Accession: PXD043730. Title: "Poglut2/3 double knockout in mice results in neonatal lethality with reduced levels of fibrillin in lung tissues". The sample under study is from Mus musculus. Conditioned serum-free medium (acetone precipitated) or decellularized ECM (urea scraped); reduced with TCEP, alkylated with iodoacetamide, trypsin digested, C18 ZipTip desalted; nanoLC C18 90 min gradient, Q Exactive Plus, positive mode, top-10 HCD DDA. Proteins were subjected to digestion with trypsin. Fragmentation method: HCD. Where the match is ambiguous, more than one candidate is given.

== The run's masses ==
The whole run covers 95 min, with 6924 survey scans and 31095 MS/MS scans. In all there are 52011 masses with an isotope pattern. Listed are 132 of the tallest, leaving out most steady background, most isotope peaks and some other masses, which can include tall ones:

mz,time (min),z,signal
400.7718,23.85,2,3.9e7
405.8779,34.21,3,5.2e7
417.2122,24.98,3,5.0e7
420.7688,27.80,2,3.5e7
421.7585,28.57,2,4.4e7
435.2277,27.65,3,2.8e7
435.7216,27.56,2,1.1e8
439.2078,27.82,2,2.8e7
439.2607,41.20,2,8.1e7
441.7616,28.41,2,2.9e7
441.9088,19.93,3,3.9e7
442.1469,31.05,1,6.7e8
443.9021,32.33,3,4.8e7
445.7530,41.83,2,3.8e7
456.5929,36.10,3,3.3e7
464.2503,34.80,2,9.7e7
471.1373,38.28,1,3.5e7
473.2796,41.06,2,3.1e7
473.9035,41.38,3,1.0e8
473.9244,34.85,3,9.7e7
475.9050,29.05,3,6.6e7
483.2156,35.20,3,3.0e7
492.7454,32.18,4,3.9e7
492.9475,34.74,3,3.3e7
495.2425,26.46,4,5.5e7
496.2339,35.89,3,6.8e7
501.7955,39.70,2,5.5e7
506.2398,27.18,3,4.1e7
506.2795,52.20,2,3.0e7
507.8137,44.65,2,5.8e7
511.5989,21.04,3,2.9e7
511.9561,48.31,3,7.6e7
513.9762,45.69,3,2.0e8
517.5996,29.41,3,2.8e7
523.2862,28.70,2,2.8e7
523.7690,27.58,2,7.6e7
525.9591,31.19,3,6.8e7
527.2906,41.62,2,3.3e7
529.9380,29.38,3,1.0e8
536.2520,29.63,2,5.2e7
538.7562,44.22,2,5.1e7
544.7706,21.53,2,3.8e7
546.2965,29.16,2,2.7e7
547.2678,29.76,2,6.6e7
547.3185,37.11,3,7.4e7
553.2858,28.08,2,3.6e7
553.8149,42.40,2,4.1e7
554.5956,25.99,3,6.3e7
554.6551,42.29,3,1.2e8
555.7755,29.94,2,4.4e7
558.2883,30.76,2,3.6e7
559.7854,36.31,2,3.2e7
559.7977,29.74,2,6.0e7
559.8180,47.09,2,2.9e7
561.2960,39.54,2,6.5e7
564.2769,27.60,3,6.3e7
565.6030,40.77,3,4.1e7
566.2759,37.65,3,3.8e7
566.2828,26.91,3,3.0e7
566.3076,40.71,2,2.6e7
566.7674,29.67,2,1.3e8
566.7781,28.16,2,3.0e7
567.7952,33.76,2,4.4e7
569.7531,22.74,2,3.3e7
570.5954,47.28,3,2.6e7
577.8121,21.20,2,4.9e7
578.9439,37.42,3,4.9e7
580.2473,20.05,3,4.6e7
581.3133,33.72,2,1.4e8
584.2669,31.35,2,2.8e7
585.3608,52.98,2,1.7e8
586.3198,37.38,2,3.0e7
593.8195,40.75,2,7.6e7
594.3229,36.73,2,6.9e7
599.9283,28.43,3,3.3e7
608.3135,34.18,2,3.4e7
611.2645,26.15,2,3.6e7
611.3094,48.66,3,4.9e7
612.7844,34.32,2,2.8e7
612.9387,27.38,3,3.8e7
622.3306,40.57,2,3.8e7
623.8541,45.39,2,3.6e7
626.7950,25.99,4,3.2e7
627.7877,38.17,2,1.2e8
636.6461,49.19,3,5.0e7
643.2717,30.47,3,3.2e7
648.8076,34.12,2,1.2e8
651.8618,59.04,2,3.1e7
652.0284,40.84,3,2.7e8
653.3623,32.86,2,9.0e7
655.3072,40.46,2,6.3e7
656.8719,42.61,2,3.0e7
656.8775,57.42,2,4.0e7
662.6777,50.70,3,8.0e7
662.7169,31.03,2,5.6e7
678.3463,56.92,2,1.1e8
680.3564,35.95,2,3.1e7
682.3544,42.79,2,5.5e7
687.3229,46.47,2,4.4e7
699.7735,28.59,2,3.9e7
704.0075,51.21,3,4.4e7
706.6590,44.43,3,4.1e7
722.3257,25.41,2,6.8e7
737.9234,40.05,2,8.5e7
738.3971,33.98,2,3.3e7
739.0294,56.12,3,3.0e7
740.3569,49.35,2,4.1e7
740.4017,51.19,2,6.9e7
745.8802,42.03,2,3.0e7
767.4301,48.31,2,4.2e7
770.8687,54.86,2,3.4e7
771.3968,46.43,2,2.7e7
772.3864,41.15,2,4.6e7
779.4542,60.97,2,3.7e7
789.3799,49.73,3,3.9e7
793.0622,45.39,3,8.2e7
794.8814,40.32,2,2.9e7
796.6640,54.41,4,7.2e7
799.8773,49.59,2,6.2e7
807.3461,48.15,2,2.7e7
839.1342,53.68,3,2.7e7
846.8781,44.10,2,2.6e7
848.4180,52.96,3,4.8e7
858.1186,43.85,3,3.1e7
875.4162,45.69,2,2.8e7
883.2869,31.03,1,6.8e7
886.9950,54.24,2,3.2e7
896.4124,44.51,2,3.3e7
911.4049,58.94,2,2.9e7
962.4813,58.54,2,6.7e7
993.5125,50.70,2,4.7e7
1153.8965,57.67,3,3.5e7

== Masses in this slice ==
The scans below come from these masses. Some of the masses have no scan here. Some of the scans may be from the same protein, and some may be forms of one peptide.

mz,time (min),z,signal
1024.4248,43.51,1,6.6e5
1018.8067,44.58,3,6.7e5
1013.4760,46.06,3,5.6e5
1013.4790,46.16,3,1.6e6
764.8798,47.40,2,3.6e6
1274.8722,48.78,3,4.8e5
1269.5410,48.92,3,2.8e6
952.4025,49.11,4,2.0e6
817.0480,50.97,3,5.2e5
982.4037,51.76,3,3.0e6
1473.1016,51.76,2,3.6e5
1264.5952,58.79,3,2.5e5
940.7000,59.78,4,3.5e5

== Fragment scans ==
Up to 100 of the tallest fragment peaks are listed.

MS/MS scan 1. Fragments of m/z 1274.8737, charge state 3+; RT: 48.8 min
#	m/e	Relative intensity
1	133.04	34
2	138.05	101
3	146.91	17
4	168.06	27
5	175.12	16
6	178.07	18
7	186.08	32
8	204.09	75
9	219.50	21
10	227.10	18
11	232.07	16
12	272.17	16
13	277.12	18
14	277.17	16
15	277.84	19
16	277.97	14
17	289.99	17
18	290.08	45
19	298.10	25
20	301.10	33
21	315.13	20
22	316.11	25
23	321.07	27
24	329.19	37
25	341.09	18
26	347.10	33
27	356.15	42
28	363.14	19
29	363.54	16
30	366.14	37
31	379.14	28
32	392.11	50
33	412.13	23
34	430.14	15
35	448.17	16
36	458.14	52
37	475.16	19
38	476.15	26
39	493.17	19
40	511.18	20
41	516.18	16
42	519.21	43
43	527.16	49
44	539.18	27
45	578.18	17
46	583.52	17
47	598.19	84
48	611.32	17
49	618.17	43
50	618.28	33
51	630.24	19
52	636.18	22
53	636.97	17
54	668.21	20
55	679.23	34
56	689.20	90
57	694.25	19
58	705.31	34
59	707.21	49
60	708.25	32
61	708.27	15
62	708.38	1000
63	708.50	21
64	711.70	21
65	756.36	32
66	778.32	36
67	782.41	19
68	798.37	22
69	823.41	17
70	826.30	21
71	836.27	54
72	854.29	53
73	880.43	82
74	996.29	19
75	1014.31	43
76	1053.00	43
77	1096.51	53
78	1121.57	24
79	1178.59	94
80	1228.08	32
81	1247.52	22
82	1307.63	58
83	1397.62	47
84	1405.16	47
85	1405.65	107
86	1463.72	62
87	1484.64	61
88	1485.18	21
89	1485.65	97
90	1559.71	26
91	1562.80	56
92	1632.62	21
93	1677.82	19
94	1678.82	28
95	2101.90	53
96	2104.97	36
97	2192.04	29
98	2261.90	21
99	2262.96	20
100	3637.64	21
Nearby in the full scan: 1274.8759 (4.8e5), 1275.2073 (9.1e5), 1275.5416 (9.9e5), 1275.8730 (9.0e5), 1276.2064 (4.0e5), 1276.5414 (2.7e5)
Possible identities:
1. EGEC[Carbamidomethyl]C[Carbamidomethyl]AFC[Carbamidomethyl]PEEYVSPNSEDVGVEGP[Oxidation]KGDPGPQGPR, moderate
From: Collagen alpha-1(I) chain (Col1a1, P11087), if the peptide is right
Annotation: 708.38 y7; 1405.65 y27^2 iso1; 1178.59 y12; 689.20 b6-H2O; 880.43 y9; 1463.72 y15; 1307.63 y13; 1562.80 y16; 836.27 b7-H2O; 854.29 b7; 1096.51 y22^2; 458.14 b4-H2O; 392.11 int C[Carbamidomethyl]C[Carbamidomethyl]A; 707.21 b6; 1405.16 y27^2; 290.08 int EC[Carbamidomethyl]; 519.21 int PEEY; 1014.31 b8; 1053.00 y21^2; 618.17 b5-H2O; 356.15 int PEE; 329.19 y3; 2104.97 y21; 705.31 int PEEYVS; 133.04 imm(C(cam)); 347.10 int GEC[Carbamidomethyl]; 618.28 int PEEYV; 2192.04 y22; 379.14 int C[Carbamidomethyl]AF; 1678.82 y17 iso1; 539.18 int C[Carbamidomethyl]C[Carbamidomethyl]AF; 321.07 int C[Carbamidomethyl]C[Carbamidomethyl]; 476.15 b4; 316.11 b3; 298.10 b3-H2O; 1121.57 y11; 636.18 b5; 1485.18 y28^2; 996.29 b8-H2O; 1677.82 y17; 227.10 int PE; 823.41 y8; 611.32 y6; 272.17 y2; 175.12 y1; 232.07 int C[Carbamidomethyl]A; 516.18 int C[Carbamidomethyl]PEE

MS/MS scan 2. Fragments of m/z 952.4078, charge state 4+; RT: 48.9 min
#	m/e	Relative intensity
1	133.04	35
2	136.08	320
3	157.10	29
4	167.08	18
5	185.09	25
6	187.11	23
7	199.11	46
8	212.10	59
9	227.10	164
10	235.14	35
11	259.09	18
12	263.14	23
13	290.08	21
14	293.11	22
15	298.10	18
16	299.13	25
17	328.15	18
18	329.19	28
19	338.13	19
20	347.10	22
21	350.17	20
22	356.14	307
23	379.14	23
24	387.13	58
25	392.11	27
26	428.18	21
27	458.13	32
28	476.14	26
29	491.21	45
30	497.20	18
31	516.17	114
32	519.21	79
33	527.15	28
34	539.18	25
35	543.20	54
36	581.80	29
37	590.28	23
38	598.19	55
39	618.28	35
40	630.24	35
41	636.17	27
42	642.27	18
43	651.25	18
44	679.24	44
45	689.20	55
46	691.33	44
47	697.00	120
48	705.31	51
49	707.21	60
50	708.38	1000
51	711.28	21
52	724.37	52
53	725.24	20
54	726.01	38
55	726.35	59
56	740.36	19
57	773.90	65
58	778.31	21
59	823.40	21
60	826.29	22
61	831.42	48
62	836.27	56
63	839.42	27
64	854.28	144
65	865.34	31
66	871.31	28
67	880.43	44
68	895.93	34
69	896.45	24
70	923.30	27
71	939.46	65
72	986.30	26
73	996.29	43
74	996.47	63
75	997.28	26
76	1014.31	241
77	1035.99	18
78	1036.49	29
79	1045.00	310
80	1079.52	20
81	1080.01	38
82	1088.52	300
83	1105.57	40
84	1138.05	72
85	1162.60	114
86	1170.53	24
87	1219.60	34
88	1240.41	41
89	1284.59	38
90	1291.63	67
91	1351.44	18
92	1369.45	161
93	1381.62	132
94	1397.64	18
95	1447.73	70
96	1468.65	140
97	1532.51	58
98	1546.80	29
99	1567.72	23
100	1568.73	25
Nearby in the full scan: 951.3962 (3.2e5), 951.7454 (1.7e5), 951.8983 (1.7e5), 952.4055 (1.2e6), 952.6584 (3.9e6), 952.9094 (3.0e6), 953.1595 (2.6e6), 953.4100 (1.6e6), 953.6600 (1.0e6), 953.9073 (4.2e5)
Possible identities:
1. EGEC[Carbamidomethyl]C[Carbamidomethyl]AFC[Carbamidomethyl]PEEYVSPNSEDVGVEGPKGDPGPQGPR, very high
From: Collagen alpha-1(I) chain (Col1a1, P11087)
Annotation: 708.38 y7; 136.08 imm(Y); 1045.00 y21^2; 356.14 int PEE; 1088.52 y22^2; 1014.31 b8; 227.10 int PE; 1369.45 b11; 854.28 b7; 1468.65 y28-NH3^2; 697.00 y21^3; 516.17 int C[Carbamidomethyl]PEE; 1162.60 y12; 519.21 int PEEY; 1138.05 y23^2; 1447.73 y15; 1291.63 y13; 773.90 y16^2; 939.46 y19^2; 996.47 y20^2; 707.21 b6; 726.35 y22^3 iso1; 212.10 int PN; 1532.51 b12; 387.13 int C[Carbamidomethyl]PE; 836.27 b7-H2O; 689.20 b6-H2O; 543.20 int PNSED; 724.37 y15^2; 705.31 int PEEYVS; 831.42 y17^2; 199.11 int PE-CO; 880.43 y9; 996.29 b8-H2O; 1240.41 b10; 1105.57 y11; 726.01 y22^3; 1080.01 y22-NH3^2; 235.14 int YV-CO; 133.04 imm(C(cam)); 618.28 int PEEYV; 895.93 y18^2; 458.13 b4-H2O; 1036.49 y21-NH3^2; 1546.80 y16; 581.80 y12^2; 157.10 int VG; 329.19 y3; 636.17 b5; 392.11 int C[Carbamidomethyl]C[Carbamidomethyl]A; 476.14 b4; 299.13 int SPN; 539.18 int C[Carbamidomethyl]C[Carbamidomethyl]AF; 185.09 int SP; 379.14 int C[Carbamidomethyl]AF; 263.14 int YV; 187.11 int VS; 293.11 int EY; 826.29 a7; 347.10 int GEC[Carbamidomethyl]; 823.40 y8; 428.18 int PNSE; 290.08 int EC[Carbamidomethyl]; 350.17 int YVS; 338.13 int PEE-H2O; 1035.99 y21-H2O^2; 259.09 int EE; 642.27 int PNSEDV; 1351.44 b11-H2O; 167.08 int SP-H2O; 298.10 b3-H2O

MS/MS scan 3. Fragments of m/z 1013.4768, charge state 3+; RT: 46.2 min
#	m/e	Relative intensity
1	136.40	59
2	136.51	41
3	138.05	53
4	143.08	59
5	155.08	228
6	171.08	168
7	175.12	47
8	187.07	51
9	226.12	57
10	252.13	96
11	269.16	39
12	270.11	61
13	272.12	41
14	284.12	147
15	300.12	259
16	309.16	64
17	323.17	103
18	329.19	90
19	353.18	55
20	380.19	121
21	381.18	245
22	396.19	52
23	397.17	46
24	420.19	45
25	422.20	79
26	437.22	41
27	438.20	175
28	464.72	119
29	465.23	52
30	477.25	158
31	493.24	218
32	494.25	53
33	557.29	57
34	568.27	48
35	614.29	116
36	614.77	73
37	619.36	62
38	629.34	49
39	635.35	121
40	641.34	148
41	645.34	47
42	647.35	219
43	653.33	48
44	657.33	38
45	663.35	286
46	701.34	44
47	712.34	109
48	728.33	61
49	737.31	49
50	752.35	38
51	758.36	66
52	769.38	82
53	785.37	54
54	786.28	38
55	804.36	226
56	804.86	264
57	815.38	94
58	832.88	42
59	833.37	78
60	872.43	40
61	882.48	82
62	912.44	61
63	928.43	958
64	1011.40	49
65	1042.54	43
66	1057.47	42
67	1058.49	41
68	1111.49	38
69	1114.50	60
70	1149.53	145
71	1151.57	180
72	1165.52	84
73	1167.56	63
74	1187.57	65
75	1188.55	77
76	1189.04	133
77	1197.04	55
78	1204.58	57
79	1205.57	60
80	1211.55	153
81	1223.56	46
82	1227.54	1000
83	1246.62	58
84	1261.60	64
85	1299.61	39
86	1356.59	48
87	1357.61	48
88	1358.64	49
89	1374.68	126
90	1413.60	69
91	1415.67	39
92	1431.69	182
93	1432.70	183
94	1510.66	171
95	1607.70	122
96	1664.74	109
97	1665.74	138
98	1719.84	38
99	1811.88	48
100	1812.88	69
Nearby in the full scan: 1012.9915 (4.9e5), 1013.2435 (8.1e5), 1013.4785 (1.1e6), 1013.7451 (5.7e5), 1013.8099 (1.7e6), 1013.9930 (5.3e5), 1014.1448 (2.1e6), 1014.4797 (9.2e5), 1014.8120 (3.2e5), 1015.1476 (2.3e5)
Possible identities:
1. GLP[Oxidation]GPPGAPGPQGFQGPPGEP[Oxidation]GEP[Oxidation]GGSGPMGPR, low
2. GLPGPP[Oxidation]GAPGPQGFQGPPGEP[Oxidation]GEP[Oxidation]GGSGPMGPR, very low
The site of the modification is ambiguous.
From: Collagen alpha-1(I) chain (Col1a1, P11087), if the peptide is right
Annotation (first sequence): 1227.54 y13; 928.43 y10; 663.35 b8; 804.86 y17^2 iso1; 300.12 int GEP[Oxidation]; 381.18 int PPGE; 155.08 int GP; 804.36 y17^2; 1432.70 b16 iso1; 1431.69 b16; 1510.66 y16; 171.08 int P[Oxidation]G; 477.25 int PPGAPG; 284.12 int PGE; 1665.74 y18 iso1; 1189.04 y25^2 iso1; 1374.68 b15; 1607.70 y17; 380.19 int PGPQ; 635.35 a8; 464.72 y10^2; 1664.74 y18; 323.17 b4-H2O; 252.13 int GPP; 815.38 y9; 329.19 y3; 833.37 y18^2 iso1; 1188.55 y25^2; 1413.60 y15; 1812.88 b20 iso1; 758.36 y8; 309.16 int GPPG; 1114.50 y12; 143.08 int P[Oxidation]G-CO; 1246.62 b14; 226.12 int PQ; 557.29 y5; 187.07 int GE; 1811.88 b20; 1356.59 y14; 645.34 b8-H2O; 175.12 y1; 397.17 int PGEP[Oxidation]; 701.34 y7; 1042.54 b12; 1057.47 y11; 832.88 y18^2; 437.22 int PGPQG; 1111.49 y23^2

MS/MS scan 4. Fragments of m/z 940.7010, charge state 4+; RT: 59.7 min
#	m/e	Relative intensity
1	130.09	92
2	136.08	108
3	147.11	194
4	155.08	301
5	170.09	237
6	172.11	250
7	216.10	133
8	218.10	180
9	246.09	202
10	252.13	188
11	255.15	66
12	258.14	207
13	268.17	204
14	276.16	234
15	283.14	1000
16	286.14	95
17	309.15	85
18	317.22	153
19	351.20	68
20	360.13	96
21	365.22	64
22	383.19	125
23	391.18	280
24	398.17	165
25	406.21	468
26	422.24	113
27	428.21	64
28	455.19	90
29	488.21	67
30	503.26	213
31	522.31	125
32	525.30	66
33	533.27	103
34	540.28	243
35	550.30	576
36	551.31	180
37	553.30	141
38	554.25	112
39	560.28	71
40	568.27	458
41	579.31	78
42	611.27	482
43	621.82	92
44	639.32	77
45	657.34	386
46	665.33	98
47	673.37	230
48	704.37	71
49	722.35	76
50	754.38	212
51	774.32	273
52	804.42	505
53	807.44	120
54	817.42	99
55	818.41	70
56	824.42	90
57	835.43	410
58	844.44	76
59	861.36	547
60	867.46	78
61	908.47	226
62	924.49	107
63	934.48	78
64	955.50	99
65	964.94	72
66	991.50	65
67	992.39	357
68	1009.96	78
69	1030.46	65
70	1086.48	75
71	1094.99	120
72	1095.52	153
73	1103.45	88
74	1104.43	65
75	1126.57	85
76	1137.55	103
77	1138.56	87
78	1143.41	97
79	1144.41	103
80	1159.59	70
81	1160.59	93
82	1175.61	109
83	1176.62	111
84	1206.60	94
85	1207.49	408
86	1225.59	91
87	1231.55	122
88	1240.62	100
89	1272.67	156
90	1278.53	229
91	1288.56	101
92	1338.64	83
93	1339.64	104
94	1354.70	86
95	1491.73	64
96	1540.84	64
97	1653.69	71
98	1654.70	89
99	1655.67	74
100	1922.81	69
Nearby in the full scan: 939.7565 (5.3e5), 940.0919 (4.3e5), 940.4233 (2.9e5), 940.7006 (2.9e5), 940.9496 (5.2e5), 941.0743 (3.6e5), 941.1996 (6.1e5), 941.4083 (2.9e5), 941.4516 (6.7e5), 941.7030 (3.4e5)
Possible identities:
1. DGIPGQPGLPGPPGPPGPPGPPGLGGNFASQMSYGYDEK, very high
From: Collagen alpha-1(I) chain (Col1a1, P11087)
Annotation: 283.14 int PGQ; 550.30 int PGQPGL; 861.36 y7; 611.27 y5; 406.21 int PGPPG; 568.27 b6; 835.43 b9; 1207.49 y10; 391.18 y3; 774.32 y6; 540.28 a6; 276.16 y2; 1278.53 y11; 503.26 int PGPPGP; 258.14 a3; 268.17 int GIP; 147.11 y1; 252.13 int PGP; 383.19 b4; 807.44 a9; 422.24 int PGLPG; 554.25 y4; 136.08 imm(Y); 1240.62 b14; 817.42 b9-H2O; 665.33 b7; 286.14 b3; 130.09 y1-NH3; 1654.70 y15 iso1; 309.15 int GPPG; 722.35 b8; 1086.48 y21^2; 1653.69 y15; 818.41 b9-NH3; 365.22 int PGLP

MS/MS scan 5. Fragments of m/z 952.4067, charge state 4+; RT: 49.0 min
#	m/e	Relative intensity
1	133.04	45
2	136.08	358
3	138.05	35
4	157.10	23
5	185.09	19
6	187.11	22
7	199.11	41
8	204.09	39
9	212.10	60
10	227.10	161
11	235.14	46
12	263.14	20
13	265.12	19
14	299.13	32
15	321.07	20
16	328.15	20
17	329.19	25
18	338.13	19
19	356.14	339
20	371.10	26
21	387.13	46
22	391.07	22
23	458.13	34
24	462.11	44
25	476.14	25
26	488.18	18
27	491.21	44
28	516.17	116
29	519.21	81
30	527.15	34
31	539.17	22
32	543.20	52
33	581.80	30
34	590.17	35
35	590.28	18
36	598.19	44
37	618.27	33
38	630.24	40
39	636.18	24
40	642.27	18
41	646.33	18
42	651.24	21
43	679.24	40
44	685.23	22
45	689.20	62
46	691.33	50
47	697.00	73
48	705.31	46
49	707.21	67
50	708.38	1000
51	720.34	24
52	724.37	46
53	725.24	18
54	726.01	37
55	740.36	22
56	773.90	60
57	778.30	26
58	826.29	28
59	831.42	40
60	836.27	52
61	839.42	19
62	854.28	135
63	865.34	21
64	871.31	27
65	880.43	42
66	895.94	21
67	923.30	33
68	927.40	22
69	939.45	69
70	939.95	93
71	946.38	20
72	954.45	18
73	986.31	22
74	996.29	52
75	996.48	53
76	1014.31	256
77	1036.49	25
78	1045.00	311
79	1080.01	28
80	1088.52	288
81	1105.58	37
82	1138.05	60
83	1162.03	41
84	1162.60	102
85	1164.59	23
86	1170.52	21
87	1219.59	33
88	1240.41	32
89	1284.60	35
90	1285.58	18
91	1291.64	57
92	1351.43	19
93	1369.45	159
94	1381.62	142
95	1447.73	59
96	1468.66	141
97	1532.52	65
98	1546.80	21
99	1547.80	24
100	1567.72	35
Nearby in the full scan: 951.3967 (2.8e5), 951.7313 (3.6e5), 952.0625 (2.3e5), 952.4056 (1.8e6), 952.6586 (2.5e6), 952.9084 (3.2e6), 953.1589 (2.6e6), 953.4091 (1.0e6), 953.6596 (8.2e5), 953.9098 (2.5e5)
The same precursor as scan 2 and at about the same time. Recurring here: that scan's y18^2, y19^2, y20^2, y21^2, y21^3, y22^2, y22^3 and y23^2.
Possible identities:
1. EGEC[Carbamidomethyl]C[Carbamidomethyl]AFC[Carbamidomethyl]PEEYVSPNSEDVGVEGPKGDPGPQGPR, very high
From: Collagen alpha-1(I) chain (Col1a1, P11087)
Annotation: 708.38 y7; 136.08 imm(Y); 356.14 int PEE; 1045.00 y21^2; 1088.52 y22^2; 1014.31 b8; 227.10 int PE; 1369.45 b11; 1468.66 y28-NH3^2; 854.28 b7; 516.17 int C[Carbamidomethyl]PEE; 1162.60 y12; 939.95 y19^2 iso1; 519.21 int PEEY; 697.00 y21^3; 939.45 y19^2; 707.21 b6; 1532.52 b12; 689.20 b6-H2O; 212.10 int PN; 1138.05 y23^2; 773.90 y16^2; 1447.73 y15; 1291.64 y13; 996.48 y20^2; 836.27 b7-H2O; 996.29 b8-H2O; 543.20 int PNSED; 235.14 int YV-CO; 387.13 int C[Carbamidomethyl]PE; 724.37 y15^2; 705.31 int PEEYVS; 133.04 imm(C(cam)); 880.43 y9; 199.11 int PE-CO; 831.42 y17^2; 726.01 y22^3; 1105.58 y11; 458.13 b4-H2O; 618.27 int PEEYV; 1219.59 y24^2; 299.13 int SPN; 1240.41 b10; 581.80 y12^2; 826.29 a7; 1080.01 y22-NH3^2; 329.19 y3; 1036.49 y21-NH3^2; 476.14 b4; 636.18 b5; 1547.80 y16 iso1; 157.10 int VG; 539.17 int C[Carbamidomethyl]C[Carbamidomethyl]AF; 187.11 int VS; 986.31 a8; 895.94 y18^2; 1546.80 y16; 263.14 int YV; 321.07 int C[Carbamidomethyl]C[Carbamidomethyl]; 185.09 int SP; 338.13 int PEE-H2O; 1351.43 b11-H2O; 642.27 int PNSEDV; 646.33 y13^2

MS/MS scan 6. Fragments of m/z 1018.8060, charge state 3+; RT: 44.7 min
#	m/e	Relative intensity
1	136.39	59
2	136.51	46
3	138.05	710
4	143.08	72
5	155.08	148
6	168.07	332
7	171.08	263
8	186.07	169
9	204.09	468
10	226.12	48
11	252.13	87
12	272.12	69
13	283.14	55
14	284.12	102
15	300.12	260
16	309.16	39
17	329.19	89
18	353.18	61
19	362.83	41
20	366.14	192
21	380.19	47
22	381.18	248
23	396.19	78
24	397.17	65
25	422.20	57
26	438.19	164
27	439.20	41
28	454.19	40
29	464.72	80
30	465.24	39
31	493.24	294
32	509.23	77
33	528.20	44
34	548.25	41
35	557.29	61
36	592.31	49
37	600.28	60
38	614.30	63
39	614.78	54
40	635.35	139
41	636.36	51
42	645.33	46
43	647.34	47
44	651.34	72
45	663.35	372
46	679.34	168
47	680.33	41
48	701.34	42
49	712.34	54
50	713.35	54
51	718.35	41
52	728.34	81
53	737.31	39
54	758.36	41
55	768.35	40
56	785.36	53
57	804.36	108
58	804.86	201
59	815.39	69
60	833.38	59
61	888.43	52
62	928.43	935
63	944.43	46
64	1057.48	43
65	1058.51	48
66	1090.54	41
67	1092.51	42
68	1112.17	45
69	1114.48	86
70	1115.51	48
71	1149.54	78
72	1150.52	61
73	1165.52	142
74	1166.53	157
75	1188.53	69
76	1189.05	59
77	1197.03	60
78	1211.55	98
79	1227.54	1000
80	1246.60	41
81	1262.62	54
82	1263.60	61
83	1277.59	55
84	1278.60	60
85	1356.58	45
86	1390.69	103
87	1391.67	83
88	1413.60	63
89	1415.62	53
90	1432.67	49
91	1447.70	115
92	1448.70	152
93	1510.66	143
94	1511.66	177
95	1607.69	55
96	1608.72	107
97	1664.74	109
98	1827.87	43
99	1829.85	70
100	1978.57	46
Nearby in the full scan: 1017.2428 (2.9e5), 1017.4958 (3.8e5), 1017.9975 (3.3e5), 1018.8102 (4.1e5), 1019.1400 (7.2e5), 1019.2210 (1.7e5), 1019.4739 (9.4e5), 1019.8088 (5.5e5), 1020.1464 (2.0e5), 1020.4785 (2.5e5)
Possible identities:
1. GLP[Oxidation]GPPGAP[Oxidation]GPQGFQGPPGEP[Oxidation]GEP[Oxidation]GGSGPMGPR, moderate
From: Collagen alpha-1(I) chain (Col1a1, P11087), if the peptide is right
Annotation: 1227.54 y13; 928.43 y10; 663.35 b8; 493.24 int P[Oxidation]GPPGA; 300.12 int GEP[Oxidation]; 381.18 int PPGE; 1511.66 y16 iso1; 1448.70 b16 iso1; 1510.66 y16; 635.35 a8; 1447.70 b16; 1664.74 y18; 804.36 y17^2; 1390.69 b15; 284.12 int PGE; 329.19 y3; 252.13 int GPP; 1114.48 y12; 464.72 y10^2; 396.19 int P[Oxidation]GPQ; 815.39 y9; 397.17 int PGEP[Oxidation]; 614.30 y6; 1413.60 y15; 557.29 y5; 600.28 int P[Oxidation]GPQGF; 422.20 int P[Oxidation]GPPG; 283.14 int GPQ; 1607.69 y17; 1262.62 b14; 592.31 b7; 226.12 int PGA; 1058.51 b12; 380.19 int QGPP; 645.33 b8-H2O; 1356.58 y14; 1057.48 y11; 1827.87 b20; 701.34 y7; 758.36 y8; 454.19 int PGEP[Oxidation]G; 309.16 int GPPG

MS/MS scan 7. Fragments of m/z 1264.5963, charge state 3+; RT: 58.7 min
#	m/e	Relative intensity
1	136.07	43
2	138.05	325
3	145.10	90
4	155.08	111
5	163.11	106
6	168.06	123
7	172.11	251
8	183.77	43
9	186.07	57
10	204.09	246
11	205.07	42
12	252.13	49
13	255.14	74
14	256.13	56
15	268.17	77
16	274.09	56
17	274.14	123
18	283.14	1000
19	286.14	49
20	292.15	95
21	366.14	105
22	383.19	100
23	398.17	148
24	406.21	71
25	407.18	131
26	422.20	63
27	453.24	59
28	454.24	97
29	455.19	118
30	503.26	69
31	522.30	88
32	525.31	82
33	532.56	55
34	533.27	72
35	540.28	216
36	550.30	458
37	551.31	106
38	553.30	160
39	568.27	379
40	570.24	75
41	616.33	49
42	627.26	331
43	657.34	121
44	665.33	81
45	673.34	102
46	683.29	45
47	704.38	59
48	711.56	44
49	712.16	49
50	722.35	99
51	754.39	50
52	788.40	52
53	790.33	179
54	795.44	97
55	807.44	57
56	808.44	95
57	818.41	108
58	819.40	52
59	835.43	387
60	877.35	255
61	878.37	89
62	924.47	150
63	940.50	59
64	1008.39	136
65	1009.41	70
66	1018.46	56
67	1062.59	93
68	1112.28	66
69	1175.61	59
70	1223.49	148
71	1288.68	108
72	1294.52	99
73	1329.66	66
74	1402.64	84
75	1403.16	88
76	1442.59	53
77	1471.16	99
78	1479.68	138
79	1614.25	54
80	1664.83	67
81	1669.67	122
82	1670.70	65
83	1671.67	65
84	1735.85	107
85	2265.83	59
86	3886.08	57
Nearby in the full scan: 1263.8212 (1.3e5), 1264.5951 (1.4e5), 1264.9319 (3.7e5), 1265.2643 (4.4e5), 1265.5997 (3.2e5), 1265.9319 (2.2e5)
Possible identities: unassigned

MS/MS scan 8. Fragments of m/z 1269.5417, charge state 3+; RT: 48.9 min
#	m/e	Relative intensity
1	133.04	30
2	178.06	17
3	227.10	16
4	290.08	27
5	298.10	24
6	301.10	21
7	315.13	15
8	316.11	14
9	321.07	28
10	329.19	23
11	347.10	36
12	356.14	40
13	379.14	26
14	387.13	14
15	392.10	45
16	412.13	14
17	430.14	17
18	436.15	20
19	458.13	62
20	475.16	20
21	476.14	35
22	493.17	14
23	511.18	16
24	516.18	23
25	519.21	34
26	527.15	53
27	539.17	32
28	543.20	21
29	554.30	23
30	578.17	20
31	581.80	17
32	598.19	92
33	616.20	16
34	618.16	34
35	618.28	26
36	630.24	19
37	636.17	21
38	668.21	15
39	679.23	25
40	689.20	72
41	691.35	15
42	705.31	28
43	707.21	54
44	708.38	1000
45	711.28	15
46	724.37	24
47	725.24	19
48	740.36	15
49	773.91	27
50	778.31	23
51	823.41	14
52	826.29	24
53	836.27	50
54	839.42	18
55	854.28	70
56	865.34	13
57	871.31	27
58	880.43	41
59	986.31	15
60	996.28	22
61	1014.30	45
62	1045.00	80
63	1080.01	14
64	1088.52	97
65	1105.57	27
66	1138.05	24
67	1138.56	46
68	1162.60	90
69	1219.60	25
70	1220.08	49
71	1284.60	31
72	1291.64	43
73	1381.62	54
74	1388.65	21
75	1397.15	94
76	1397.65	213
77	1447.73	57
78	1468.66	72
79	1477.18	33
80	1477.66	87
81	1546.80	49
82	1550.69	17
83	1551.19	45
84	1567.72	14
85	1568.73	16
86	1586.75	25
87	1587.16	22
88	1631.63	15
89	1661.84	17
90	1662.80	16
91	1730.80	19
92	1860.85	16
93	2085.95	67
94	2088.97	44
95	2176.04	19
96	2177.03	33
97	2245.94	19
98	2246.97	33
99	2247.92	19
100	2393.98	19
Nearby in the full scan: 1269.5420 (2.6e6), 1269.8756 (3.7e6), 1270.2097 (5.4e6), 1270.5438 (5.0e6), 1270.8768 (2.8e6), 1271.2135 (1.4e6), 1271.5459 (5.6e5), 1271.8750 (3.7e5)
The same neutral mass as scan 2, at another charge and at about the same time. Shared peaks include scan 2's y13, y15, y15^2, y16, y16^2, y21^2, y22^2 and y23^2.
Possible identities:
1. EGEC[Carbamidomethyl]C[Carbamidomethyl]AFC[Carbamidomethyl]PEEYVSPNSEDVGVEGPKGDPGPQGPR, very high
From: Collagen alpha-1(I) chain (Col1a1, P11087)
Annotation: 708.38 y7; 1397.65 y27^2 iso1; 1088.52 y22^2; 1397.15 y27^2; 1162.60 y12; 1045.00 y21^2; 689.20 b6-H2O; 1468.66 y28-NH3^2; 854.28 b7; 458.13 b4-H2O; 1447.73 y15; 707.21 b6; 836.27 b7-H2O; 1546.80 y16; 1138.56 y23^2 iso1; 1014.30 b8; 1551.19 y29^2 iso1; 392.10 int C[Carbamidomethyl]C[Carbamidomethyl]A; 2088.97 y21; 1291.64 y13; 880.43 y9; 356.14 int PEE; 347.10 int GEC[Carbamidomethyl]; 476.14 b4; 519.21 int PEEY; 618.16 b5-H2O; 2177.03 y22 iso1; 1477.18 y28^2; 539.17 int C[Carbamidomethyl]C[Carbamidomethyl]AF; 133.04 imm(C(cam)); 705.31 int PEEYVS; 321.07 int C[Carbamidomethyl]C[Carbamidomethyl]; 290.08 int EC[Carbamidomethyl]; 1105.57 y11; 773.91 y16^2; 379.14 int C[Carbamidomethyl]AF; 618.28 int PEEYV; 1219.60 y24^2; 826.29 a7; 1138.05 y23^2; 298.10 b3-H2O; 724.37 y15^2; 329.19 y3; 554.30 y5; 516.18 int C[Carbamidomethyl]PEE; 543.20 int PNSED; 1388.65 y27-NH3^2; 636.17 b5; 2176.04 y22; 1661.84 y17; 581.80 y12^2; 1550.69 y29^2; 227.10 int PE; 1860.85 y19-NH3; 691.35 y7-NH3; 387.13 int C[Carbamidomethyl]PE; 823.41 y8; 1080.01 y22-NH3^2; 316.11 b3

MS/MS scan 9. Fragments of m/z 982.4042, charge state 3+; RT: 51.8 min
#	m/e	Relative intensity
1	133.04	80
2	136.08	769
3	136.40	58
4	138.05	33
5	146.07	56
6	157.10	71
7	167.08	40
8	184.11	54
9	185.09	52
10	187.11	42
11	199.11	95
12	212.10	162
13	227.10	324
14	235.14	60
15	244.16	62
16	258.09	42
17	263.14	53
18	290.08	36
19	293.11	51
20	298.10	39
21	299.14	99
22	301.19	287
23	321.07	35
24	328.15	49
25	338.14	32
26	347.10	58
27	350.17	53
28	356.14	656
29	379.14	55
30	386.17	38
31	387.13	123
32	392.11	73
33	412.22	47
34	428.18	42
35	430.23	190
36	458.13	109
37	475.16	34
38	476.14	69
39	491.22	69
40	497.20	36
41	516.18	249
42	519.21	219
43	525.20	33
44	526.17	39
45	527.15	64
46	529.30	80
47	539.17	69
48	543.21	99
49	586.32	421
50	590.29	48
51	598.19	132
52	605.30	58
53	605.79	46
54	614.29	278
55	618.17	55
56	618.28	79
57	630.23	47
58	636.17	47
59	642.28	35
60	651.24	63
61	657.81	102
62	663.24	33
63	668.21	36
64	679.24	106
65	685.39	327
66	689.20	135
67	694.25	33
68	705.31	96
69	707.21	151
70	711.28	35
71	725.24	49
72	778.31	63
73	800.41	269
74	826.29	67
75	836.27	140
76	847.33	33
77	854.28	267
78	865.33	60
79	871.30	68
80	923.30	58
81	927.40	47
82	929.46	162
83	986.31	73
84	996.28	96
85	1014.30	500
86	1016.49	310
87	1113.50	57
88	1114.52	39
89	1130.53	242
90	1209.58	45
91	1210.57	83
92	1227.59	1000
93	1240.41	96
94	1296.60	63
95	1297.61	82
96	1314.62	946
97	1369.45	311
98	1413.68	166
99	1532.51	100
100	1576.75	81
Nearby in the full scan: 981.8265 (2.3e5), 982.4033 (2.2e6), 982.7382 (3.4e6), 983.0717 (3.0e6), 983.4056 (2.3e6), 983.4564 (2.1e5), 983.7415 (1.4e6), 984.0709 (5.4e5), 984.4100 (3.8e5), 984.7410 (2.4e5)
Against scan 5, this peptide measures about 861.41 Da lighter. The peaks in common include scan 5's b4, b5, b6, b7, b8, b10, b11 and b12. Moved by the same mass: scan 5's y11 to 244.16 (y2 here), y12 to 301.19 (y3 here), y13 to 430.23 (y4 here), y15 to 586.32 (y6 here), y16 to 685.39 (y7 here).
Possible identities:
1. EGEC[Carbamidomethyl]C[Carbamidomethyl]AFC[Carbamidomethyl]PEEYVSPNSEDVGVEGPK, very high
From: Collagen alpha-1(I) chain (Col1a1, P11087)
Annotation: 1227.59 y12; 1314.62 y13; 136.08 imm(Y); 356.14 int PEE; 1014.30 b8; 586.32 y6; 685.39 y7; 227.10 int PE; 1369.45 b11; 1016.49 y10; 301.19 y3; 614.29 y12^2; 800.41 y8; 854.28 b7; 516.18 int C[Carbamidomethyl]PEE; 1130.53 y11; 519.21 int PEEY; 430.23 y4; 1413.68 y14; 929.46 y9; 212.10 int PN; 707.21 b6; 836.27 b7-H2O; 689.20 b6-H2O; 387.13 int C[Carbamidomethyl]PE; 458.13 b4-H2O; 657.81 y13^2; 1532.51 b12; 299.14 int SPN; 543.21 int PNSED; 705.31 int PEEYVS; 1240.41 b10; 199.11 int PE-CO; 1210.57 y12-NH3; 1297.61 y13-H2O iso1; 1576.75 y15; 133.04 imm(C(cam)); 529.30 y5; 618.28 int PEEYV; 392.11 int C[Carbamidomethyl]C[Carbamidomethyl]A; 157.10 int VG; 539.17 int C[Carbamidomethyl]C[Carbamidomethyl]AF; 476.14 b4; 826.29 a7; 1296.60 y13-H2O; 244.16 y2; 235.14 int YV-CO; 347.10 int GEC[Carbamidomethyl]; 1113.50 y11-NH3; 618.17 b5-H2O; 379.14 int C[Carbamidomethyl]AF; 184.11 int PN-CO; 350.17 int YVS; 263.14 int YV; 185.09 int SP; 293.11 int EY; 636.17 b5; 412.22 y4-H2O; 605.79 y12-NH3^2; 1209.58 y12-H2O; 428.18 int PNSE; 258.09 int C[Carbamidomethyl]P; 187.11 int VS; 167.08 int SP-H2O; 298.10 b3-H2O; 386.17 int SPNS; 290.08 int EC[Carbamidomethyl]; 642.28 int PNSEDV; 321.07 int C[Carbamidomethyl]C[Carbamidomethyl]; 338.14 int PEE-H2O

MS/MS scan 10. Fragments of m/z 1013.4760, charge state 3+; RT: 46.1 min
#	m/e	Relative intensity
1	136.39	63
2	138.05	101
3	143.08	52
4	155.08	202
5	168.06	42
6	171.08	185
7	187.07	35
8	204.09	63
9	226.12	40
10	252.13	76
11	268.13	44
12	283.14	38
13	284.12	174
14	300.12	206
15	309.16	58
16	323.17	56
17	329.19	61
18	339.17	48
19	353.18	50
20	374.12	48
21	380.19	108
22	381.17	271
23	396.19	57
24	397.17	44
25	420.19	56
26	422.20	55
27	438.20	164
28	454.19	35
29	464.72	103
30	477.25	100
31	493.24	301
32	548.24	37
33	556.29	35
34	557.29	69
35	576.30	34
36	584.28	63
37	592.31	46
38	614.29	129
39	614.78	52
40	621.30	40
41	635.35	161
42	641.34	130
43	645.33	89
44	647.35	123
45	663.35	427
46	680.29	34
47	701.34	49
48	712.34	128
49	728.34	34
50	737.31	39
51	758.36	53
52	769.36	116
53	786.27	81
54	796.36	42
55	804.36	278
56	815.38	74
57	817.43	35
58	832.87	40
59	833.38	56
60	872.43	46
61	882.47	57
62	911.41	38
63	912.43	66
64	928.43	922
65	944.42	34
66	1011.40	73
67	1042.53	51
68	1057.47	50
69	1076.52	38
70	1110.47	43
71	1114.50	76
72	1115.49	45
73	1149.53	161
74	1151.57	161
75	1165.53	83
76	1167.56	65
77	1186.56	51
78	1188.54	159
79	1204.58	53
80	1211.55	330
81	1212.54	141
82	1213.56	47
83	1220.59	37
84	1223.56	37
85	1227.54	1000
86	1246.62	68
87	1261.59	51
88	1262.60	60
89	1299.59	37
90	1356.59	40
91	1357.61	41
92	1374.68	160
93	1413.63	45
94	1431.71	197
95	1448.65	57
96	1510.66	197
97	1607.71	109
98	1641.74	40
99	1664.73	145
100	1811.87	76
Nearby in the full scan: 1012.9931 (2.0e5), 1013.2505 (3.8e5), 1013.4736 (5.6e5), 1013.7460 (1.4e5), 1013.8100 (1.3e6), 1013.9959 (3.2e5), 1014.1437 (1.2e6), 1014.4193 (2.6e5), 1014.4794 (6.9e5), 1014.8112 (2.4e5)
Possible identities:
1. GLP[Oxidation]GPPGAPGPQGFQGPPGEP[Oxidation]GEP[Oxidation]GGSGPMGPR, low
2. GLPGPP[Oxidation]GAPGPQGFQGPPGEP[Oxidation]GEP[Oxidation]GGSGPMGPR, very low
The site of the modification is ambiguous.
From: Collagen alpha-1(I) chain (Col1a1, P11087), if the peptide is right
Annotation (first sequence): 1227.54 y13; 928.43 y10; 663.35 b8; 804.36 y17^2; 381.17 int PPGE; 300.12 int GEP[Oxidation]; 155.08 int GP; 1431.71 b16; 1510.66 y16; 171.08 int P[Oxidation]G; 284.12 int PGE; 635.35 a8; 1374.68 b15; 1188.54 y25^2; 1664.73 y18; 1607.71 y17; 380.19 int PGPQ; 464.72 y10^2; 477.25 int PPGAPG; 645.33 b8-H2O; 1114.50 y12; 1811.87 b20; 252.13 int GPP; 815.38 y9; 557.29 y5; 1246.62 b14; 584.28 int PGPQGF; 329.19 y3; 309.16 int GPPG; 323.17 b4-H2O; 833.38 y18^2 iso1; 422.20 int P[Oxidation]GPPG; 758.36 y8; 143.08 int P[Oxidation]G-CO; 1042.53 b12; 1057.47 y11; 701.34 y7; 592.31 b7; 397.17 int PGEP[Oxidation]; 268.13 int P[Oxidation]GP; 226.12 int PQ; 1356.59 y14; 832.87 y18^2; 911.41 y10-NH3; 283.14 int GPQ; 817.43 b10; 187.07 int GE; 454.19 int PGEP[Oxidation]G

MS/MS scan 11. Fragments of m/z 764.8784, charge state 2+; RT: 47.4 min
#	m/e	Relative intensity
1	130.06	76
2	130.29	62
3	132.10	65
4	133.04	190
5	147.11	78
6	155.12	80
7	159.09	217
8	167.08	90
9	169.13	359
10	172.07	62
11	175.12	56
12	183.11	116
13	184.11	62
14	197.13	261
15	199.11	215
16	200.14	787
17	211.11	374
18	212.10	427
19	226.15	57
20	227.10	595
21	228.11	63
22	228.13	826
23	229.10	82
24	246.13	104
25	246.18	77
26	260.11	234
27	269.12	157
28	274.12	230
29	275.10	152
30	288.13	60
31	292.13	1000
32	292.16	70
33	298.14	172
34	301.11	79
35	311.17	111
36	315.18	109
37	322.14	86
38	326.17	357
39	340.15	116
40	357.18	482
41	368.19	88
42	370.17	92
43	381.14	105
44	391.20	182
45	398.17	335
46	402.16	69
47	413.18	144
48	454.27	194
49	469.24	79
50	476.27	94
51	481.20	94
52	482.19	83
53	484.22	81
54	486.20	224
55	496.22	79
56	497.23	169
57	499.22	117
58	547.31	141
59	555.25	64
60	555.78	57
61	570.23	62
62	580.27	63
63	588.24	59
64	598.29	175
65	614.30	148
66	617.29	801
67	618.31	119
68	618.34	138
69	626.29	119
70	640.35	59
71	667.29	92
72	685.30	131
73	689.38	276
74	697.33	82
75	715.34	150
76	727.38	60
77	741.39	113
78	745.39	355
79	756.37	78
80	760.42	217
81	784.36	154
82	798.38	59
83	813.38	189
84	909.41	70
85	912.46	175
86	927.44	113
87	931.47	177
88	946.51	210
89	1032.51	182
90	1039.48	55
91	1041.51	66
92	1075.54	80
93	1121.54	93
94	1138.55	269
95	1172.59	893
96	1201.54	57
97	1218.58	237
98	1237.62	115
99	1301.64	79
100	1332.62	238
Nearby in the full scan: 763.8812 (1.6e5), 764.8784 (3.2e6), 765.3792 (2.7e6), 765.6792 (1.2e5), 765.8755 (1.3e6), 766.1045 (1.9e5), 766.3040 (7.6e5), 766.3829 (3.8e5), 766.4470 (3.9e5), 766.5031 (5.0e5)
Possible identities:
1. VPNGETWKPEVC[Carbamidomethyl]L, very high
From: Collagen alpha-1(I) chain (Col1a1, P11087)
Annotation: 292.13 y2; 617.29 y5; 169.13 a2; 326.17 int PEV; 745.39 y6; 398.17 int PNGE; 1138.55 b10; 197.13 b2; 1332.62 y11; 1218.58 y10; 274.12 y2-H2O; 486.20 int PEVC[Carbamidomethyl]; 159.09 imm(W); 454.27 int KPEV; 133.04 imm(C(cam)); 1032.51 y8; 391.20 y3; 931.47 y7; 912.46 b8; 598.29 b6; 497.23 b5; 269.12 int PNG; 784.36 b7; 715.34 y12^2; 685.30 int PNGETW; 499.22 int PNGET; 1237.62 b11; 311.17 b3; 368.19 b4; 469.24 a5; 301.11 int NGE; 756.37 prec-NH3^2; 132.10 y1; 580.27 b6-H2O; 727.38 y6-H2O; 1201.54 y10-NH3

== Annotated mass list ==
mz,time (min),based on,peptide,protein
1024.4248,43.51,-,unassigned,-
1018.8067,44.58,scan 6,GLP[Oxidation]GPPGAP[Oxidation]GPQGFQGPPGEP[Oxidation]GEP[Oxidation]GGSGPMGPR (uncertain),"Col1a1, if the peptide is right"
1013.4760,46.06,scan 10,GLP[Oxidation]GPPGAPGPQGFQGPPGEP[Oxidation]GEP[Oxidation]GGSGPMGPR (uncertain),"Col1a1, if the peptide is right"
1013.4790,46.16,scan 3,GLP[Oxidation]GPPGAPGPQGFQGPPGEP[Oxidation]GEP[Oxidation]GGSGPMGPR (only a guess),"Col1a1, if the peptide is right"
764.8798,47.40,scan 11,VPNGETWKPEVC[Carbamidomethyl]L,Col1a1
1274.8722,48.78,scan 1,EGEC[Carbamidomethyl]C[Carbamidomethyl]AFC[Carbamidomethyl]PEEYVSPNSEDVGVEGP[Oxidation]KGDPGPQGPR (uncertain),"Col1a1, if the peptide is right"
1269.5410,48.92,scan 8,EGEC[Carbamidomethyl]C[Carbamidomethyl]AFC[Carbamidomethyl]PEEYVSPNSEDVGVEGPKGDPGPQGPR,Col1a1
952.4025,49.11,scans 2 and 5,EGEC[Carbamidomethyl]C[Carbamidomethyl]AFC[Carbamidomethyl]PEEYVSPNSEDVGVEGPKGDPGPQGPR,Col1a1
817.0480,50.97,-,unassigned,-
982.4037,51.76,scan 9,EGEC[Carbamidomethyl]C[Carbamidomethyl]AFC[Carbamidomethyl]PEEYVSPNSEDVGVEGPK,Col1a1
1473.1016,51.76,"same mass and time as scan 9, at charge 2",EGEC[Carbamidomethyl]C[Carbamidomethyl]AFC[Carbamidomethyl]PEEYVSPNSEDVGVEGPK,Col1a1
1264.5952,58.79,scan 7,unassigned,-
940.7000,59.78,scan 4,DGIPGQPGLPGPPGPPGPPGPPGLGGNFASQMSYGYDEK,Col1a1

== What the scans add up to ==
- Scans 2, 4, 5, 8, 9 and 11: 4 peptides of Collagen alpha-1(I) chain (Col1a1, P11087). These scans cover residues 38-50, 79-113 and 122-160 of its 1453 residues. Scans 1, 3, 6 and 10 may belong here too.